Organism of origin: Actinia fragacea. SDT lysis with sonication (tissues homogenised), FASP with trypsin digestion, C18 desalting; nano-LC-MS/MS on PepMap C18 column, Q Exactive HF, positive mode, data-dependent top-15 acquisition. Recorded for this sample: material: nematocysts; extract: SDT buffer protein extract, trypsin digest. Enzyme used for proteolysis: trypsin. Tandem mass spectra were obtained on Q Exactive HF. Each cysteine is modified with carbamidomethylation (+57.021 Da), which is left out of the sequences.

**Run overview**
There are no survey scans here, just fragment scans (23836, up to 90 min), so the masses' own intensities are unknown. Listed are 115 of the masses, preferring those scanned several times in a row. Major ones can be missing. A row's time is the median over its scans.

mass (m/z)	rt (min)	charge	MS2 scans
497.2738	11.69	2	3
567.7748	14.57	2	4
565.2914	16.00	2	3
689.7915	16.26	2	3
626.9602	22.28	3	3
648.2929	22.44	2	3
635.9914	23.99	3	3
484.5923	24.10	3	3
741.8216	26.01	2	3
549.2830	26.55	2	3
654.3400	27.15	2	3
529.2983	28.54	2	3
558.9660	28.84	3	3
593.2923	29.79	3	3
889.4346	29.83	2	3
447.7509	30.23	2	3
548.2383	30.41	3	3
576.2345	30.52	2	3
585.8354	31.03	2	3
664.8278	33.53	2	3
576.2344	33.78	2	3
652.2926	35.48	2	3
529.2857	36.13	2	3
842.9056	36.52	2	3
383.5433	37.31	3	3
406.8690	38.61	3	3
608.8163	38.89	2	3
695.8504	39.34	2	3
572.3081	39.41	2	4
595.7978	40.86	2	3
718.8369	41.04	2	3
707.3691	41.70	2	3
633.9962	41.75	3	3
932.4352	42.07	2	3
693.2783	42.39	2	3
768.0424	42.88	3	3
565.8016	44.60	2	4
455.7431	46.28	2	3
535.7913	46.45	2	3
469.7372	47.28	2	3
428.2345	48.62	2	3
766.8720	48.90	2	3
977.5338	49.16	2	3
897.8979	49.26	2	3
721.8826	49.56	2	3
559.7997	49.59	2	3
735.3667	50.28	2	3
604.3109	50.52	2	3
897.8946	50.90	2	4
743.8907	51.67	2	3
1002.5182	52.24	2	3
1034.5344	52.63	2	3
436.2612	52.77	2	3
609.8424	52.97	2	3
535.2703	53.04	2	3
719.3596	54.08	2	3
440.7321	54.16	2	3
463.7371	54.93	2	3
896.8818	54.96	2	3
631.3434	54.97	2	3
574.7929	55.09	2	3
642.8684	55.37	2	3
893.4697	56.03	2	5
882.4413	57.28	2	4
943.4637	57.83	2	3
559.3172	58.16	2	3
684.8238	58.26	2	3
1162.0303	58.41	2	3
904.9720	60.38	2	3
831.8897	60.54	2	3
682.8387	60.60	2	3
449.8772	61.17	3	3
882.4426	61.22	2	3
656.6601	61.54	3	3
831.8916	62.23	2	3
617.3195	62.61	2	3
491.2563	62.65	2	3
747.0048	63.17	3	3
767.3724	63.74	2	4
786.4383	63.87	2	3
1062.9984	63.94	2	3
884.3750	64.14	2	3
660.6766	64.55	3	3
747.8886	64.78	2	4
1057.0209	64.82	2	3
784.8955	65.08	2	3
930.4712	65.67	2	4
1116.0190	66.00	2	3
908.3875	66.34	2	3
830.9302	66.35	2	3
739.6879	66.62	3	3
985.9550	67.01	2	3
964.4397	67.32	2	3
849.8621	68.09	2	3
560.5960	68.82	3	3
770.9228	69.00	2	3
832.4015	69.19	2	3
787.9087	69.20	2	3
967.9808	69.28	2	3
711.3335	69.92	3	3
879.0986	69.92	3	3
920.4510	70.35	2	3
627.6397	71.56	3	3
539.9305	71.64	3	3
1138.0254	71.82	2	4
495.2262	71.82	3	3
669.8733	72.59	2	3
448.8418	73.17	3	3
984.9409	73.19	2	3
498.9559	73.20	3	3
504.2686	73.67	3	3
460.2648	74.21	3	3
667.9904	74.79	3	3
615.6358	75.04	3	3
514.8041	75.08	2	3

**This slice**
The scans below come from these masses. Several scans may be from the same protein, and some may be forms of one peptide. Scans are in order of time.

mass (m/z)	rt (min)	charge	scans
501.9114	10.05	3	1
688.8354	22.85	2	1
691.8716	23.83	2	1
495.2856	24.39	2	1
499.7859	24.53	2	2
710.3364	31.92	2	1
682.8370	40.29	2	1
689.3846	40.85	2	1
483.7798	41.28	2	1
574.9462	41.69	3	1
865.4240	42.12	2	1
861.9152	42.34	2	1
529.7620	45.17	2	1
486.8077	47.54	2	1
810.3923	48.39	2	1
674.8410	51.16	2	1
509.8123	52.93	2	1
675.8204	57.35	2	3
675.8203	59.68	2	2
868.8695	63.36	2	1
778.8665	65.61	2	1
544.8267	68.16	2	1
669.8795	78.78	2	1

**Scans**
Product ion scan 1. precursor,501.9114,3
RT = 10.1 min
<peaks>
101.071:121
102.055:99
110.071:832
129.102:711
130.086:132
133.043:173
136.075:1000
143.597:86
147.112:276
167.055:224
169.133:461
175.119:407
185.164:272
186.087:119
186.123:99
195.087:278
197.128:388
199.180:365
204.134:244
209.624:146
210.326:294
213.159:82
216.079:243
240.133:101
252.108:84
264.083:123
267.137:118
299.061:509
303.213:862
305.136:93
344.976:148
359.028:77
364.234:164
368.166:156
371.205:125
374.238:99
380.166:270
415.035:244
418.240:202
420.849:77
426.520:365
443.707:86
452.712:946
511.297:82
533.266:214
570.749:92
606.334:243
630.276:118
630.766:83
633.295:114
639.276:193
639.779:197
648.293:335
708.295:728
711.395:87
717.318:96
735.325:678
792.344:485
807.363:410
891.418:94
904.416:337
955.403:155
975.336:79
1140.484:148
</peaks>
Annotated peaks:
- y1, 175.12
- y2, 303.21
- y3, 418.24
- y3^2, 209.62
- y4, 533.27
- y4^2, 267.14
- y5, 648.29
- y6, 735.33
- y6^2, 368.17
- y8, 955.40
- y10, 1140.48
- y10^2, 570.75
- y11^2, 639.28
- y11^3, 426.52
- b3, 364.23
- b6, 606.33
- y2-NH3^2, 143.60
- y5-H2O, 630.28
- y6-H2O, 717.32
- y11-NH3^2, 630.77
- a2, 199.18
- internal HGQG, 380.17
- immonium Q, 101.07
- immonium H, 110.07
- immonium Y, 136.08
- y11^2 iso1, 639.78
Top hit: IIHGQGYSDDDKR (confidence 99%)

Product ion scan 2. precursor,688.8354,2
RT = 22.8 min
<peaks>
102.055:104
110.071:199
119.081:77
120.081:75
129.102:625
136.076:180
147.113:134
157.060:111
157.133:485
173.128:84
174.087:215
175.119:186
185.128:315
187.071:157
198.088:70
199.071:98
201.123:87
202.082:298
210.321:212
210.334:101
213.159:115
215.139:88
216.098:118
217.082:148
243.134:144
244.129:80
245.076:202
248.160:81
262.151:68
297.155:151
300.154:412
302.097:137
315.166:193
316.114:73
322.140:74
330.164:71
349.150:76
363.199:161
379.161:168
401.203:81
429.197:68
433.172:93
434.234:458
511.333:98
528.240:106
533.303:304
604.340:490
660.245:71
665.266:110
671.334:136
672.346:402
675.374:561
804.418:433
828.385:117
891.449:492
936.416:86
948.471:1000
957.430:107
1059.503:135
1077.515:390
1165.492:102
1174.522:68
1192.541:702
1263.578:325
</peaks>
Annotated peaks:
- y1, 175.12
- y2, 262.15
- y3, 363.20
- y4, 434.23
- y5, 533.30
- y6, 604.34
- y7, 675.37
- y8, 804.42
- y9, 891.45
- y10, 948.47
- y11, 1077.52
- y12, 1192.54
- y13, 1263.58
- b2, 185.13
- b3, 300.15
- b4, 429.20
- y11-H2O, 1059.50
- y12-H2O, 1174.52
- a2, 157.13
- a4, 401.20
- internal AD, 187.07
- internal SE-H2O, 199.07
- internal SE, 217.08
- internal DE, 245.08
- internal DEG, 302.10
- internal ADE, 316.11
- immonium E, 102.06
Top hit: IADEGSEAAVATSR (confidence 99%)

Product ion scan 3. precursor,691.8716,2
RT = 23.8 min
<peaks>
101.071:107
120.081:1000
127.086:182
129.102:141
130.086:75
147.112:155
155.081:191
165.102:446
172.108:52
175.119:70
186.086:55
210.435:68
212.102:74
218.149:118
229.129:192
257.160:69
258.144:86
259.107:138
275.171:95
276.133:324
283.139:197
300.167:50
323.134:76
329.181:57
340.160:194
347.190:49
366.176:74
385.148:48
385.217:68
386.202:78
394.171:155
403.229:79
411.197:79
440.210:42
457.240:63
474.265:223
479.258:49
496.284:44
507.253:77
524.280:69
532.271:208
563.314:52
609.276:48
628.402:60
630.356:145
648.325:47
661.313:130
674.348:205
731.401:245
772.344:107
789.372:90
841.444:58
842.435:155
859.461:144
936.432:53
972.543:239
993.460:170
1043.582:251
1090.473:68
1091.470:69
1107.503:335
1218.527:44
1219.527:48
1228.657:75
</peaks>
Annotated peaks:
- y1, 147.11
- y2, 275.17
- y3, 403.23
- y4, 474.27
- y6, 630.36
- y7, 731.40
- y8, 859.46
- y9, 972.54
- y10, 1043.58
- y12, 1228.66
- b2, 155.08
- b3, 212.10
- b4, 340.16
- b5, 411.20
- b6, 524.28
- y1-H2O, 129.10
- y1-NH3, 130.09
- y2-H2O, 257.16
- y2-NH3, 258.14
- y3-H2O, 385.22
- y3-NH3, 386.20
- y4-NH3, 457.24
- y8-H2O, 841.44
- y8-NH3, 842.44
- b4-NH3, 323.13
- b5-NH3, 394.17
- b6-NH3, 507.25
- a2, 127.09
- a6, 496.28
- internal PGQ, 283.14
- internal TGVA, 329.18
- immonium Q, 101.07
Top hit: GPGQALQTGVAQQK (confidence 99%)

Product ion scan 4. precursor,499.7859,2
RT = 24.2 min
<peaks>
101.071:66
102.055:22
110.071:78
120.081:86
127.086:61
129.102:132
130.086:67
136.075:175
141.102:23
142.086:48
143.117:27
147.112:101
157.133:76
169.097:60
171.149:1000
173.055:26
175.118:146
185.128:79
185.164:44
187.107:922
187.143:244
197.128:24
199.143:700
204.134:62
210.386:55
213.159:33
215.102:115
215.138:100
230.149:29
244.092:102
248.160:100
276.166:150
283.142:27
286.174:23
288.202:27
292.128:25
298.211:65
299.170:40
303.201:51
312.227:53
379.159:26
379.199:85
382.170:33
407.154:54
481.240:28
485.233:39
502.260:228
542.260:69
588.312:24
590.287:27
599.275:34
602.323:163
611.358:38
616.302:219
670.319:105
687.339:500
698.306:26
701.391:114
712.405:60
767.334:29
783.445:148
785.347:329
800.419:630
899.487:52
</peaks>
Annotated peaks:
- y1, 175.12
- y2, 276.17
- y4, 502.26
- y5, 616.30
- y6, 687.34
- y7, 800.42
- y8, 899.49
- b2, 199.14
- b3, 312.23
- y4-NH3, 485.23
- y5-NH3, 599.28
- y6-NH3, 670.32
- a2, 171.15
- internal IA-CO, 157.13
- internal IA, 185.13
- internal VI-CO, 185.16
- internal VI, 213.16
- internal IAN, 299.17
- immonium E, 102.06
Top hit: VVIANPETR (confidence 99%)
Probably co-isolated: VVVVGNGAVGK (2+), giving y1 147.11, y2 204.13, b3 298.21, y3 303.20, y7 602.32, y8 701.39

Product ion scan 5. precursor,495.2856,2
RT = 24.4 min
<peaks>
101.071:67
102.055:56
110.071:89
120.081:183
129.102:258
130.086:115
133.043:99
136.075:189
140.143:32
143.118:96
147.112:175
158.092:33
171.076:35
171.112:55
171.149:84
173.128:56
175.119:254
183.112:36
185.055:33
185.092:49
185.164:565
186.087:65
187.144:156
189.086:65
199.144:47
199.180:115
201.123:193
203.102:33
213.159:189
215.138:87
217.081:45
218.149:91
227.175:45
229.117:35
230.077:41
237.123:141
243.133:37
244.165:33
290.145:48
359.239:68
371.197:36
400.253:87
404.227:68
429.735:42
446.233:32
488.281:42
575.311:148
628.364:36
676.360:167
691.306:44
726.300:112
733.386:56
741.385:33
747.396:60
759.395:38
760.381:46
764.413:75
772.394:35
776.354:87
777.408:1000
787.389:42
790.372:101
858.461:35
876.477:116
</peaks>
Annotated peaks:
- y1, 175.12
- y3, 359.24
- y4, 488.28
- y5, 575.31
- y6, 676.36
- y7, 777.41
- y8, 876.48
- b2, 213.16
- y1-NH3, 158.09
- y7-H2O, 759.40
- y7-NH3, 760.38
- y8-H2O, 858.46
- y8-H2O^2, 429.74
- a2, 185.16
- internal TS-H2O, 171.08
- internal VT-CO, 173.13
- internal VT-H2O, 183.11
- internal TT-H2O, 185.09
- internal TS, 189.09
- internal VT, 201.12
- internal TT, 203.10
- internal SE, 217.08
- immonium E, 102.06
Top hit: IVTTSEALR (confidence 99%)

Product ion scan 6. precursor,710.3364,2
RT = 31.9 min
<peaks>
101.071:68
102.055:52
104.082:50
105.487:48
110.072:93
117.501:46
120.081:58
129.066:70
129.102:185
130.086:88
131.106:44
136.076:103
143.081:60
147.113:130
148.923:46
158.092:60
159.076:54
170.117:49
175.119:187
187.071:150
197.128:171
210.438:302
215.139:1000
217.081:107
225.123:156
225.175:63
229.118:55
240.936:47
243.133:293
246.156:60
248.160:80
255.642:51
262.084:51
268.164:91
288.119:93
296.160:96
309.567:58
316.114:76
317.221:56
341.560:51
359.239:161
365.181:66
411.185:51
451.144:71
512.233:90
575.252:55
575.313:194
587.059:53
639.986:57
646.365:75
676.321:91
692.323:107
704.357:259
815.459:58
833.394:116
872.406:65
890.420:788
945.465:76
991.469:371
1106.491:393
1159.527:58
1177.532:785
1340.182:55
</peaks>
Annotated peaks:
- y1, 175.12
- y2, 246.16
- y3, 359.24
- y5, 575.31
- y6, 704.36
- y7, 833.39
- y8, 890.42
- y9, 991.47
- y10, 1106.49
- y11, 1177.53
- b2, 243.13
- y1-NH3, 158.09
- y8-H2O, 872.41
- y11-H2O, 1159.53
- b2-H2O, 225.12
- b3-H2O, 296.16
- b4-H2O, 411.19
- b5-H2O, 512.23
- a1, 102.06
- a2, 215.14
- internal TG, 159.08
- internal AD, 187.07
- internal DT, 217.08
- internal DL, 229.12
- internal ADT, 288.12
- internal GEE, 316.11
Top hit: EIADTGEETDLAR (confidence 99%)

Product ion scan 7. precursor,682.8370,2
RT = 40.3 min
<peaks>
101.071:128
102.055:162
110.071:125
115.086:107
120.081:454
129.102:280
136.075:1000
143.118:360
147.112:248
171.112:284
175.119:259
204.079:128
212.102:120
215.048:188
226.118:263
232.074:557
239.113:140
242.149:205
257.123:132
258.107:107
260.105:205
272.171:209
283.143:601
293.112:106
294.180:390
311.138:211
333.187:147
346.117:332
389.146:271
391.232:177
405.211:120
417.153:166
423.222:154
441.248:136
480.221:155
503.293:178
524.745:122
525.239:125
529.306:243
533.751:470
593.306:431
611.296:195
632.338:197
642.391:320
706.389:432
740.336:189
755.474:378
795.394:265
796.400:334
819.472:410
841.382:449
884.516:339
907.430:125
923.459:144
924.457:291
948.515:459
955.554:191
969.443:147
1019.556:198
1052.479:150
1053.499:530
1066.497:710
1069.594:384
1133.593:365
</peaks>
Annotated peaks:
- y1, 175.12
- y3, 333.19
- y4, 480.22
- y5, 593.31
- y6, 706.39
- y7, 819.47
- y8, 948.52
- y9, 1019.56
- y10, 1133.59
- b2, 232.07
- b3, 346.12
- b4, 417.15
- y5-CH4SO, 529.31
- y6-CH4SO, 642.39
- y7-CH4SO, 755.47
- y8-CH4SO, 884.52
- y9-CH4SO, 955.55
- y10-CH4SO, 1069.59
- a2, 204.08
- immonium E, 102.06
Top hit: ACNAELIIM[Oxidation]GTR (confidence 99%)
Probably co-isolated: FYEQYESAVAR (2+), giving b2 311.14, y5 503.29, y6 632.34, y7 795.39, y8 923.46

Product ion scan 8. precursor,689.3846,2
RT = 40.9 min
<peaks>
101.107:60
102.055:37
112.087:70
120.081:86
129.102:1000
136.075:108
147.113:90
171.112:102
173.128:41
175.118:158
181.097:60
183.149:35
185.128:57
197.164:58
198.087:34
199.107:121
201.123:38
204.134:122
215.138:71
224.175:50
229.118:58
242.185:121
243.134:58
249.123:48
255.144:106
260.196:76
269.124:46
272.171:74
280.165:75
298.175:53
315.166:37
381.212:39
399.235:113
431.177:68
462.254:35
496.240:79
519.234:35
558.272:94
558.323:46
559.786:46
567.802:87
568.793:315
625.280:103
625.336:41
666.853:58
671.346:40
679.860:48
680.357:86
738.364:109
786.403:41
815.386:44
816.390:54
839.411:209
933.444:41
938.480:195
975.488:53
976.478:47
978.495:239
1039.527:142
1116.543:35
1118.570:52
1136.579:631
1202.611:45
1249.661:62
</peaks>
Annotated peaks:
- y1, 147.11
- y2, 204.13
- y4, 496.24
- y5, 625.28
- y6, 738.36
- y7, 839.41
- y8, 938.48
- y9, 1039.53
- y10, 1136.58
- y10^2, 568.79
- y11, 1249.66
- y11^2, 625.34
- b2, 242.19
- y1-H2O, 129.10
- y3-H2O, 315.17
- y10-H2O, 1118.57
- y10-H2O^2, 559.79
- b2-H2O, 224.18
- a1, 101.11
- internal PTV-H2O, 280.17
- internal PTV, 298.18
- immonium E, 102.06
- immonium Y, 136.08
Top hit: KLPTVTLEYEGK (confidence 99%)

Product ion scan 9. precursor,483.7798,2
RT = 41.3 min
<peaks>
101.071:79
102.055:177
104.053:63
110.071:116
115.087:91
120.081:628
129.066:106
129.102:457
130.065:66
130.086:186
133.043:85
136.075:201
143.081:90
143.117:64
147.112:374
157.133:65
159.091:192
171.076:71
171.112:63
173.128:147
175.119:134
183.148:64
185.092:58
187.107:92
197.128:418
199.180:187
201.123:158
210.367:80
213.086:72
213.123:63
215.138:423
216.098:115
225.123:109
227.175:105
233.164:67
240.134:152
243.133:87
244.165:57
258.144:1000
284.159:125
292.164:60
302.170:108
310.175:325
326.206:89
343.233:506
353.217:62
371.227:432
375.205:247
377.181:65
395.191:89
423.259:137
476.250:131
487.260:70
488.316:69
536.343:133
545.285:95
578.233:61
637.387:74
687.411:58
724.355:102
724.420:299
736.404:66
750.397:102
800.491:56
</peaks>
Annotated peaks:
- y1, 147.11
- y2, 310.18
- y3, 423.26
- y4, 536.34
- y5, 637.39
- y6, 724.42
- b2, 243.13
- y1-H2O, 129.10
- y1-NH3, 130.09
- y2-H2O, 292.16
- b2-H2O, 225.12
- a1, 102.06
- a2, 215.14
- a3, 302.17
- immonium Y, 136.08
Top hit: EISTLIYK (confidence 98%)

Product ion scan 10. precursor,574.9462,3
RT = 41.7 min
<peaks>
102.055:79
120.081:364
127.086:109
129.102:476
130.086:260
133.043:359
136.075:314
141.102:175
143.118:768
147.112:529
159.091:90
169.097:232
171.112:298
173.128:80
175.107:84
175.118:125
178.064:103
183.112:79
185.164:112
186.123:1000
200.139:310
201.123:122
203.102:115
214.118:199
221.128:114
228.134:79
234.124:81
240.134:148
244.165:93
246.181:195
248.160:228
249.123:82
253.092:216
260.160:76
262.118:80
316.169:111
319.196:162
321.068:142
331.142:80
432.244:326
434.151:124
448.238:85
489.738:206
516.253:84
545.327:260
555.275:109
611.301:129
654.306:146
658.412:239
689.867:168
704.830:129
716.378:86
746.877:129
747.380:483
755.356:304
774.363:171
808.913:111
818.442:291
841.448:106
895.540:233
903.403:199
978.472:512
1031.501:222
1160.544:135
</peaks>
Annotated peaks:
- y1, 147.11
- y2, 248.16
- y3, 319.20
- y4, 448.24
- y5, 611.30
- y6, 774.36
- y7, 903.40
- y8, 1031.50
- y8^2, 516.25
- y9, 1160.54
- y10^2, 654.31
- y11^2, 704.83
- y12^2, 755.36
- b2, 214.12
- y1-H2O, 129.10
- y1-NH3, 130.09
- a2, 186.12
- immonium E, 102.06
- immonium F, 120.08
- immonium Y, 136.08
Top hit: NVTTFEKEYYEATK (confidence 99%)
Probably co-isolated: AVCCLIGEVK (2+), giving b2 171.11, y2 246.18, b3 331.14, y4 432.24, y5 545.33, y6 658.41, y7 818.44, y8 978.47

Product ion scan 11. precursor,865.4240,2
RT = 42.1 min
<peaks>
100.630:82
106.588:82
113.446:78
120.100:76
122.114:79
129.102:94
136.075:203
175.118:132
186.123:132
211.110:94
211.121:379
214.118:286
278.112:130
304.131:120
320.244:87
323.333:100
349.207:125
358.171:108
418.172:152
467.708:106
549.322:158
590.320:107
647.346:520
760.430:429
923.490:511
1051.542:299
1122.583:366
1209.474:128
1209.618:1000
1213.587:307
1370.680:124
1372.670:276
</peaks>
Annotated peaks:
- y1, 175.12
- y5, 590.32
- y6, 647.35
- y7, 760.43
- y8, 923.49
- y9, 1051.54
- y10, 1122.58
- y11, 1209.62
- y12, 1372.67
- b4, 358.17
- internal VN-CO, 186.12
- internal VN, 214.12
- internal NY, 278.11
- immonium Y, 136.08
Top hit: GSVNYSAQYLGSQTVR (confidence 90%)

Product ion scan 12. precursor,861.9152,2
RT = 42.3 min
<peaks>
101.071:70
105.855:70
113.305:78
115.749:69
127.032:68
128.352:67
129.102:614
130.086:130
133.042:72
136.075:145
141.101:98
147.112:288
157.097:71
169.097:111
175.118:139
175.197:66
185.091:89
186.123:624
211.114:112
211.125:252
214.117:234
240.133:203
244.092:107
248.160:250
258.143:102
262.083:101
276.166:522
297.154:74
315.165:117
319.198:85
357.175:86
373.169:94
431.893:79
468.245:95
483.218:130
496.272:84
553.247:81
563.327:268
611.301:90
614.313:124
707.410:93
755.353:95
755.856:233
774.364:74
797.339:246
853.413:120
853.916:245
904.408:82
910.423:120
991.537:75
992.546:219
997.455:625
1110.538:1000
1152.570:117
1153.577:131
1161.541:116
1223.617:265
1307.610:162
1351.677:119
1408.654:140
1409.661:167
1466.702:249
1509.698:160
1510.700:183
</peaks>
Same neutral mass as scan 10, in a different charge state. The peaks in common include scan 10's b2, y1, y2, y3, y5, y6 and y12^2.
Annotated peaks:
- y1, 147.11
- y2, 248.16
- y3, 319.20
- y5, 611.30
- y6, 774.36
- y10, 1307.61
- y11, 1408.65
- y12, 1509.70
- y12^2, 755.35
- b2, 214.12
- b3, 315.17
- y1-H2O, 129.10
- y1-NH3, 130.09
- b3-H2O, 297.15
- a2, 186.12
- immonium Y, 136.08
- y11 iso1, 1409.66
- y12 iso1, 1510.70
Top hit: NVTTFEKEYYEATK (confidence 99%)

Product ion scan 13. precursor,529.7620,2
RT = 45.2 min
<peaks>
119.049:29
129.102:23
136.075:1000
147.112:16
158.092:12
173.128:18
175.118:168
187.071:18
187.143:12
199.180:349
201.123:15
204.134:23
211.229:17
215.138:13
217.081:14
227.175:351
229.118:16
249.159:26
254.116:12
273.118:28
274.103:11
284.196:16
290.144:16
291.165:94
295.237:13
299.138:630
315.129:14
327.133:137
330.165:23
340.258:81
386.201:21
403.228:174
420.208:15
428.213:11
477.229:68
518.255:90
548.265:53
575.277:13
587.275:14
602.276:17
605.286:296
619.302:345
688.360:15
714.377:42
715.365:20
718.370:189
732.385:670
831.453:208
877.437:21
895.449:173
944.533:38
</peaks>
Annotated peaks:
- y1, 175.12
- y2, 290.14
- y3, 403.23
- y4, 518.26
- y5, 619.30
- y6, 732.39
- y7, 895.45
- b2, 327.13
- y1-NH3, 158.09
- y2-NH3, 273.12
- y3-NH3, 386.20
- y5-NH3, 602.28
- y6-H2O, 714.38
- y6-NH3, 715.37
- y7-H2O, 877.44
- a2, 299.14
- internal LT-CO, 187.14
- internal DL-CO, 201.12
- internal LT, 215.14
- internal TD, 217.08
- internal DL, 229.12
- internal LTD, 330.17
- immonium Y, 136.08
Top hit: YYLTDLDR (confidence 99%)

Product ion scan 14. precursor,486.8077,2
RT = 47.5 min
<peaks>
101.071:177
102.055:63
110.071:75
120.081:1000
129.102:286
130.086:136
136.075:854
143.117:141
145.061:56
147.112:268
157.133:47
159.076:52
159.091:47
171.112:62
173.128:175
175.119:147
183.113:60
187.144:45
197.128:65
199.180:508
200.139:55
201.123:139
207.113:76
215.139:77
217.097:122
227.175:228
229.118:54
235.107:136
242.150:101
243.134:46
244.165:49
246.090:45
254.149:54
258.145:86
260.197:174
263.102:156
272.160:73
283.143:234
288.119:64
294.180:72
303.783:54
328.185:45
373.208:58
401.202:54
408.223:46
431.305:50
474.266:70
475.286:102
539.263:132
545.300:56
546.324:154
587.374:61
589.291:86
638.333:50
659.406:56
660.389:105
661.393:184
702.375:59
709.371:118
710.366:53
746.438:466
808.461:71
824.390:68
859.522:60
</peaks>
Annotated peaks:
- y1, 147.11
- y2, 260.20
- y4, 475.29
- y5, 546.32
- y6, 659.41
- y7, 746.44
- y8, 859.52
- b2, 227.18
- y1-H2O, 129.10
- y1-NH3, 130.09
- a2, 199.18
- internal SLA-H2O, 254.15
- internal SLA, 272.16
- immonium Q, 101.07
Top hit: LLSLASQLK (confidence 99%)

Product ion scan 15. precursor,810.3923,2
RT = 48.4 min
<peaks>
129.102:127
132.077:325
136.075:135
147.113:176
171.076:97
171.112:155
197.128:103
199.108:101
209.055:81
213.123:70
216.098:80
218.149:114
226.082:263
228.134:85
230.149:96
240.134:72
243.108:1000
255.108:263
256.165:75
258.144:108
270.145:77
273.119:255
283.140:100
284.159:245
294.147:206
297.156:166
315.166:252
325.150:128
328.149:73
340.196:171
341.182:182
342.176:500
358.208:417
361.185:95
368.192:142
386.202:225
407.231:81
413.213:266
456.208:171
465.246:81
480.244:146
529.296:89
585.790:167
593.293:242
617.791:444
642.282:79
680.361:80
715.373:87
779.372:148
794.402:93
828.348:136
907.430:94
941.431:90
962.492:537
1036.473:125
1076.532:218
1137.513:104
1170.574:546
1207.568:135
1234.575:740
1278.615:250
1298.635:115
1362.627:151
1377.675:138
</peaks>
Annotated peaks: none
Top hit: no confident match

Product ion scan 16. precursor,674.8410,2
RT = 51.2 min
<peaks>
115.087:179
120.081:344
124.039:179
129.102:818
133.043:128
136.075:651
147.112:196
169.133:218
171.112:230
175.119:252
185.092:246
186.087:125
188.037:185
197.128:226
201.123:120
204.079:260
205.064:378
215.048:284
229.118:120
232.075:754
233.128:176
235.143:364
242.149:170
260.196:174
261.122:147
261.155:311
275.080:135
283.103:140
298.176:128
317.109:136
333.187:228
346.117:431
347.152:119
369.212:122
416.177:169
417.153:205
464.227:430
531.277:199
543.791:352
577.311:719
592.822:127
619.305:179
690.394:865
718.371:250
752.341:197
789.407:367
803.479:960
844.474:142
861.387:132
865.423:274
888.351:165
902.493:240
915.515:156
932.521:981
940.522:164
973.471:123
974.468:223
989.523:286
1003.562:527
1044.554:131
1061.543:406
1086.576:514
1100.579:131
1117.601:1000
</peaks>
Compared with scan 7, this peptide measures about 15.99 Da lighter. Recurring here: scan 7's b2, b3, b4, y1 and y3. Shifted by that mass: scan 7's y4 to 464.23, y5 to 577.31, y6 to 690.39, y7 to 803.48, y8 to 932.52.
Annotated peaks:
- y1, 175.12
- y3, 333.19
- y4, 464.23
- y5, 577.31
- y6, 690.39
- y7, 803.48
- y8, 932.52
- y9, 1003.56
- y10, 1117.60
- b2, 232.08
- b3, 346.12
- b4, 417.15
- y10-NH3, 1100.58
- a2, 204.08
- internal NA, 186.09
- internal CN, 275.08
- immonium C(cam), 133.04
Top hit: ACNAELIIMGTR (confidence 99%)

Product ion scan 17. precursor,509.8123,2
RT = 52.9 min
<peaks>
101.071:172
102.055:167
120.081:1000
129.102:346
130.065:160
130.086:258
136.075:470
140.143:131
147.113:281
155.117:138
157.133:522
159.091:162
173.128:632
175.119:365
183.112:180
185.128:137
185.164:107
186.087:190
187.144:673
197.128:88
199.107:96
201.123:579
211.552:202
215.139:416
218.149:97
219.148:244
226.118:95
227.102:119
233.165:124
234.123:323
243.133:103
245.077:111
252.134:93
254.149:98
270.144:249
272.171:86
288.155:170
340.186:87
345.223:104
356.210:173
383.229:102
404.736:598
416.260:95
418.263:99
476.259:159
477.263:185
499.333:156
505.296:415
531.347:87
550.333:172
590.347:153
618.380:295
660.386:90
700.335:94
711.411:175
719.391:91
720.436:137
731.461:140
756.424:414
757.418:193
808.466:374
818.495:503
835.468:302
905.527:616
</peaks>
Annotated peaks:
- y1, 147.11
- y2, 218.15
- y4, 418.26
- y5, 505.30
- y6, 618.38
- y7, 731.46
- y8, 818.50
- y9, 905.53
- b2, 201.12
- b3, 288.16
- y1-H2O, 129.10
- y1-NH3, 130.09
- b2-H2O, 183.11
- b3-H2O, 270.14
- b4-H2O, 383.23
- a2, 173.13
Top hit: ISSLLSSLAK (confidence 99%)

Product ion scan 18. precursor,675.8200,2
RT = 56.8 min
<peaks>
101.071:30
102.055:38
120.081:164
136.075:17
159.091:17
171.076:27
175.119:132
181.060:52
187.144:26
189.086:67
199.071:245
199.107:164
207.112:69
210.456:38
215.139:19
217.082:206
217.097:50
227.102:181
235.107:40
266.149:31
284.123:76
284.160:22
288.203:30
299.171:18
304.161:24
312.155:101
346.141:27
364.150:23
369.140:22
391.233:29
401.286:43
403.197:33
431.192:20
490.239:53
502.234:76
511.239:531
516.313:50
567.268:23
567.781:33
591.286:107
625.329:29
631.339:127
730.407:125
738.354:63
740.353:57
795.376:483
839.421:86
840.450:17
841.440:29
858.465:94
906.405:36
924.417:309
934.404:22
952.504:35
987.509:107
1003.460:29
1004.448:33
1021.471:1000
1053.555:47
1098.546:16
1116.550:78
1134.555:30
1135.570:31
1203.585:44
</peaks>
Annotated peaks:
- y1, 175.12
- y2, 304.16
- y3, 490.24
- y4, 591.29
- y5, 738.35
- y6, 795.38
- y7, 924.42
- y8, 1021.47
- y8^2, 511.24
- y9, 1134.56
- y9^2, 567.78
- b2, 217.08
- y7-H2O, 906.41
- y8-H2O, 1003.46
- y8-NH3, 1004.45
- y8-H2O^2, 502.23
- y9-H2O, 1116.55
- y10-H2O, 1203.59
- b2-H2O, 199.07
- b3-H2O, 312.16
- a1, 102.06
- a2, 189.09
- internal PE-CO, 199.11
- internal PE, 227.10
- internal PEG, 284.12
- internal PEGF, 431.19
- immonium F, 120.08
- immonium W, 159.09
Top hit: ESLPEGFTWER (confidence 75%)

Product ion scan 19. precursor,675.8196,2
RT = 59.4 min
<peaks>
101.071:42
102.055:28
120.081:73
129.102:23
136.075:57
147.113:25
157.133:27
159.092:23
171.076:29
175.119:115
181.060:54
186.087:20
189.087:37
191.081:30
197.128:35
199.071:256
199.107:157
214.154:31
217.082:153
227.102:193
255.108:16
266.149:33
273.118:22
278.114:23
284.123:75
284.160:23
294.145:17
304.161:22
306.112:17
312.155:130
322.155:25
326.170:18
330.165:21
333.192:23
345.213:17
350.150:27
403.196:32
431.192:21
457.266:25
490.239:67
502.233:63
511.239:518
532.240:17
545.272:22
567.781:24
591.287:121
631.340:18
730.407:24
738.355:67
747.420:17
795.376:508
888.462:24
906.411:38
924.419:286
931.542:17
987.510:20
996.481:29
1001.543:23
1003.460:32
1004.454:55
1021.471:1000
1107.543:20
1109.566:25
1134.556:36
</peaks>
Annotated peaks:
- y1, 175.12
- y2, 304.16
- y3, 490.24
- y4, 591.29
- y5, 738.36
- y6, 795.38
- y7, 924.42
- y8, 1021.47
- y8^2, 511.24
- y9, 1134.56
- y9^2, 567.78
- b2, 217.08
- b3, 330.17
- y7-H2O, 906.41
- y8-H2O, 1003.46
- y8-NH3, 1004.45
- y8-H2O^2, 502.23
- b2-H2O, 199.07
- b3-H2O, 312.16
- a1, 102.06
- a2, 189.09
- internal PE-CO, 199.11
- internal PE, 227.10
- internal PEG, 284.12
- internal PEGF, 431.19
- internal PEGFT, 532.24
- immonium F, 120.08
- immonium W, 159.09
Top hit: ESLPEGFTWER (confidence 75%)

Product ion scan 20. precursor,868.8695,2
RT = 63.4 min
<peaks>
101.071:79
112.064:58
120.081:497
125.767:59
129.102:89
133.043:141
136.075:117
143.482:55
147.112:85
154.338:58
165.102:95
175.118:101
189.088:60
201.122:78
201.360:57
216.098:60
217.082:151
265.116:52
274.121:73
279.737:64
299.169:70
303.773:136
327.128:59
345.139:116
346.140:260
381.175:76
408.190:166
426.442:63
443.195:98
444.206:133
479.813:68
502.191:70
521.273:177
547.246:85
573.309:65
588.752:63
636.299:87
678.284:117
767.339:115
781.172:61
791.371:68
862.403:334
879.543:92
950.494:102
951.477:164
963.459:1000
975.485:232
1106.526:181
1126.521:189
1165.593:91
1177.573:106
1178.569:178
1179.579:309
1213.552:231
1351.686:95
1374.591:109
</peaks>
Annotated peaks:
- y1, 147.11
- y3, 408.19
- y4, 521.27
- y5, 636.30
- y6, 767.34
- y8, 963.46
- y9, 1126.52
- y10, 1213.55
- b2, 217.08
- y1-H2O, 129.10
- y11-H2O^2, 678.28
- b3-H2O, 346.14
- a2, 189.09
- internal LC, 274.12
- internal PVMD, 443.20
- immonium F, 120.08
- immonium C(cam), 133.04
- immonium Y, 136.08
Top hit: DTFCSYPVMDLCTK (confidence 99%)

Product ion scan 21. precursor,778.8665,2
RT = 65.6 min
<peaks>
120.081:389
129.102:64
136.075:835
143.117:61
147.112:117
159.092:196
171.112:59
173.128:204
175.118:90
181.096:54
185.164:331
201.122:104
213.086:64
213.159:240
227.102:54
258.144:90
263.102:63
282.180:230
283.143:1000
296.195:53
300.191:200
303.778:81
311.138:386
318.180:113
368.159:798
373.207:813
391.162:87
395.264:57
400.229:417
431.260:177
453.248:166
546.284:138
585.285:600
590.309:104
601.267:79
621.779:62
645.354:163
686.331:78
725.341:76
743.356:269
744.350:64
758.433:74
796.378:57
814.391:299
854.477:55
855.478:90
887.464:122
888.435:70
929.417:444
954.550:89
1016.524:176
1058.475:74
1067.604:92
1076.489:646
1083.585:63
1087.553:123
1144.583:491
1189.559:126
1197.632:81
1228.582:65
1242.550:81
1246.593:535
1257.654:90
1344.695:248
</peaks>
Annotated peaks:
- y1, 147.11
- y3, 373.21
- y5, 585.29
- y6, 686.33
- y7, 743.36
- y9, 929.42
- y10, 1076.49
- y11, 1189.56
- y12, 1246.59
- b2, 311.14
- b3, 368.16
- y1-H2O, 129.10
- y2-H2O, 258.14
- y10-H2O, 1058.48
- y12-H2O, 1228.58
- a2, 283.14
- internal GL-CO, 143.12
- internal GL, 171.11
- internal PD, 213.09
- internal PE, 227.10
- internal FD, 263.10
- internal FGL, 318.18
- internal FDAG, 391.16
- immonium F, 120.08
- immonium Y, 136.08
Top hit: YFGLFDAGTPDPEK (confidence 99%)
Probably co-isolated: LVSIGAEEIVDGNLK (2+), giving b2 213.16, b3 300.19, y4 431.26, y5 546.28, y6 645.35, y9 1016.52, y10 1087.55, y11 1144.58, y13 1344.70

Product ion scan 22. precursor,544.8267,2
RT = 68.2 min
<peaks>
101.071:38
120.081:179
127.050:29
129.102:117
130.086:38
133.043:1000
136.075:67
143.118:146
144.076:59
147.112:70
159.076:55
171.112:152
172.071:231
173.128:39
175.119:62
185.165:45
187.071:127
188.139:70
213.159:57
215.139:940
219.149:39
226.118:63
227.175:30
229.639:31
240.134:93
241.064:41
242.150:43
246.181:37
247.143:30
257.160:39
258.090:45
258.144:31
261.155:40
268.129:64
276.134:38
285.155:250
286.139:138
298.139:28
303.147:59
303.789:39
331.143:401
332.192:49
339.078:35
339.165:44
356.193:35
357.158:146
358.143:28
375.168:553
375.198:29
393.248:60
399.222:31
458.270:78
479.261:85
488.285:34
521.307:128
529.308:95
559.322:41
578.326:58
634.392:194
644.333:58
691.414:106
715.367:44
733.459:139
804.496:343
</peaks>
Annotated peaks:
- y1, 147.11
- y2, 246.18
- y3, 393.25
- y5, 521.31
- y5^2, 261.16
- y6, 634.39
- y7, 733.46
- y8, 804.50
- b2, 172.07
- b3, 285.16
- b4, 356.19
- y1-H2O, 129.10
- y1-NH3, 130.09
- b3-NH3, 268.13
- b4-NH3, 339.17
- a2, 144.08
- a3, 257.16
- internal GLA, 242.15
- internal GAF, 276.13
- immonium F, 120.08
Top hit: NGLAVLGAFVK (confidence 99%)
Probably co-isolated: DAVLLVFANK (2+), giving b2 187.07, b3 286.14, y3 332.19, b4 399.22, y4 479.26, y5 578.33, y6 691.41

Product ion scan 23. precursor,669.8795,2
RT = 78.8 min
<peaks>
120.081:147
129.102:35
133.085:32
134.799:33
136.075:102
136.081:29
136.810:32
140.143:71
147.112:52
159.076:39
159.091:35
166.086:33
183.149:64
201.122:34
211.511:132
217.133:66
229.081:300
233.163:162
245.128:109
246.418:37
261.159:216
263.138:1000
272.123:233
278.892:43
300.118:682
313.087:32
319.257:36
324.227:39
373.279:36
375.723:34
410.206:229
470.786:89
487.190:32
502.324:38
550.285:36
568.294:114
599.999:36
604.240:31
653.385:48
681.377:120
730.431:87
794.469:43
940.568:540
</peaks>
Annotated peaks:
- y1, 147.11
- y3, 373.28
- y4, 502.32
- y6, 730.43
- y8, 940.57
- y8^2, 470.79
- b2, 229.08
- b3, 300.12
- y1-H2O, 129.10
- a3, 272.12
- internal PLL, 324.23
- internal PLLDE, 568.29
- internal PLLDEL, 681.38
Top hit: [Acetyl]-ADAVPLLDELIK (confidence 99%)

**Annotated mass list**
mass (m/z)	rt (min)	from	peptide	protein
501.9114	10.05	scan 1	IIHGQGYSDDDKR	Guanine nucleotide-binding protein subunit alpha (A0A6P8H5S7)
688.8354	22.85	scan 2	IADEGSEAAVATSR	Disco-interacting protein 2-like (A0A6P8HBB4)
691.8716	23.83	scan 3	GPGQALQTGVAQQK	Heterogeneous nuclear ribonucleoproteins A2/B1-like (A0A6P8H0W0)
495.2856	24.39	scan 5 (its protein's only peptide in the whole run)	IVTTSEALR	Protein ZNRD2-like (A0A6P8I0G7) (rests on one peptide)
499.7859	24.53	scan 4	VVIANPETR	Disco-interacting protein 2-like (A0A6P8HBB4)
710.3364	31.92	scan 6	EIADTGEETDLAR	Disco-interacting protein 2-like (A0A6P8HBB4)
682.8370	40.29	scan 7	ACNAELIIM[Oxidation]GTR	Uncharacterized protein LOC116290039 (A0A6P8H8X8)
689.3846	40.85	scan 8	KLPTVTLEYEGK	Chloride intracellular channel exc-4-like (A0A6P8IYY3)
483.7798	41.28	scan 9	EISTLIYK	Ankyrin repeat and SAM domain-containing protein 1A-like (A0A6P8H7P4)
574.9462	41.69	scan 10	NVTTFEKEYYEATK	Guanine nucleotide-binding protein subunit alpha (A0A6P8H5S7)
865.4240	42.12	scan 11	GSVNYSAQYLGSQTVR	Ankyrin repeat and SAM domain-containing protein 1A-like (A0A6P8H7P4)
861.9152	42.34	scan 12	NVTTFEKEYYEATK	Guanine nucleotide-binding protein subunit alpha (A0A6P8H5S7)
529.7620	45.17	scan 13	YYLTDLDR	Guanine nucleotide-binding protein subunit alpha (A0A6P8H5S7)
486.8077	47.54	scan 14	LLSLASQLK	Solute carrier family 12 member 6-like (A0A6P8I0B0)
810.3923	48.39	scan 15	unlabelled	-
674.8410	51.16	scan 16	ACNAELIIMGTR	Uncharacterized protein LOC116290039 (A0A6P8H8X8)
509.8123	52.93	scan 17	ISSLLSSLAK	Solute carrier family 12 member 6-like (A0A6P8I0B0)
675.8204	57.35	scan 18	ESLPEGFTWER (uncertain)	-
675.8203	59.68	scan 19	ESLPEGFTWER (uncertain)	-
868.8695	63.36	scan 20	DTFCSYPVMDLCTK	Disco-interacting protein 2-like (A0A6P8HBB4)
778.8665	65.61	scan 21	YFGLFDAGTPDPEK	Uncharacterized protein LOC116297541 (A0A6P8I287)
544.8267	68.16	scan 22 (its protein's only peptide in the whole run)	NGLAVLGAFVK	Carbonic anhydrase (A0A6P8I9F7) (rests on one peptide)
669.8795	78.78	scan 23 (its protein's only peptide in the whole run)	[Acetyl]-ADAVPLLDELIK	WD repeat-containing protein 91 (A0A6P8HKZ7) (rests on one peptide)

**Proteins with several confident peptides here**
- Scans 1, 10, 12 and 13: 3 peptides of Guanine nucleotide-binding protein subunit alpha (LOC116288167, A0A6P8H5S7, Actinia tenebrosa). These scans cover residues 56-68, 115-128 and 154-161 of its 354 residues.
- Scans 2, 4, 6 and 20: 4 peptides of Disco-interacting protein 2-like (LOC116290062, A0A6P8HBB4, Actinia tenebrosa). These scans cover residues 266-279, 986-998, 1259-1272 and 1386-1394 of its 1586 residues.
- Scans 9 and 11: 2 peptides of Ankyrin repeat and SAM domain-containing protein 1A-like (LOC116286376, A0A6P8H7P4, Actinia tenebrosa). These scans cover residues 266-273 and 1309-1324 of its 1450 residues.
- Scans 14 and 17: 2 peptides of Solute carrier family 12 member 6-like (LOC116297859, A0A6P8I0B0, Actinia tenebrosa). These scans cover residues 81-90 and 680-688 of its 1062 residues.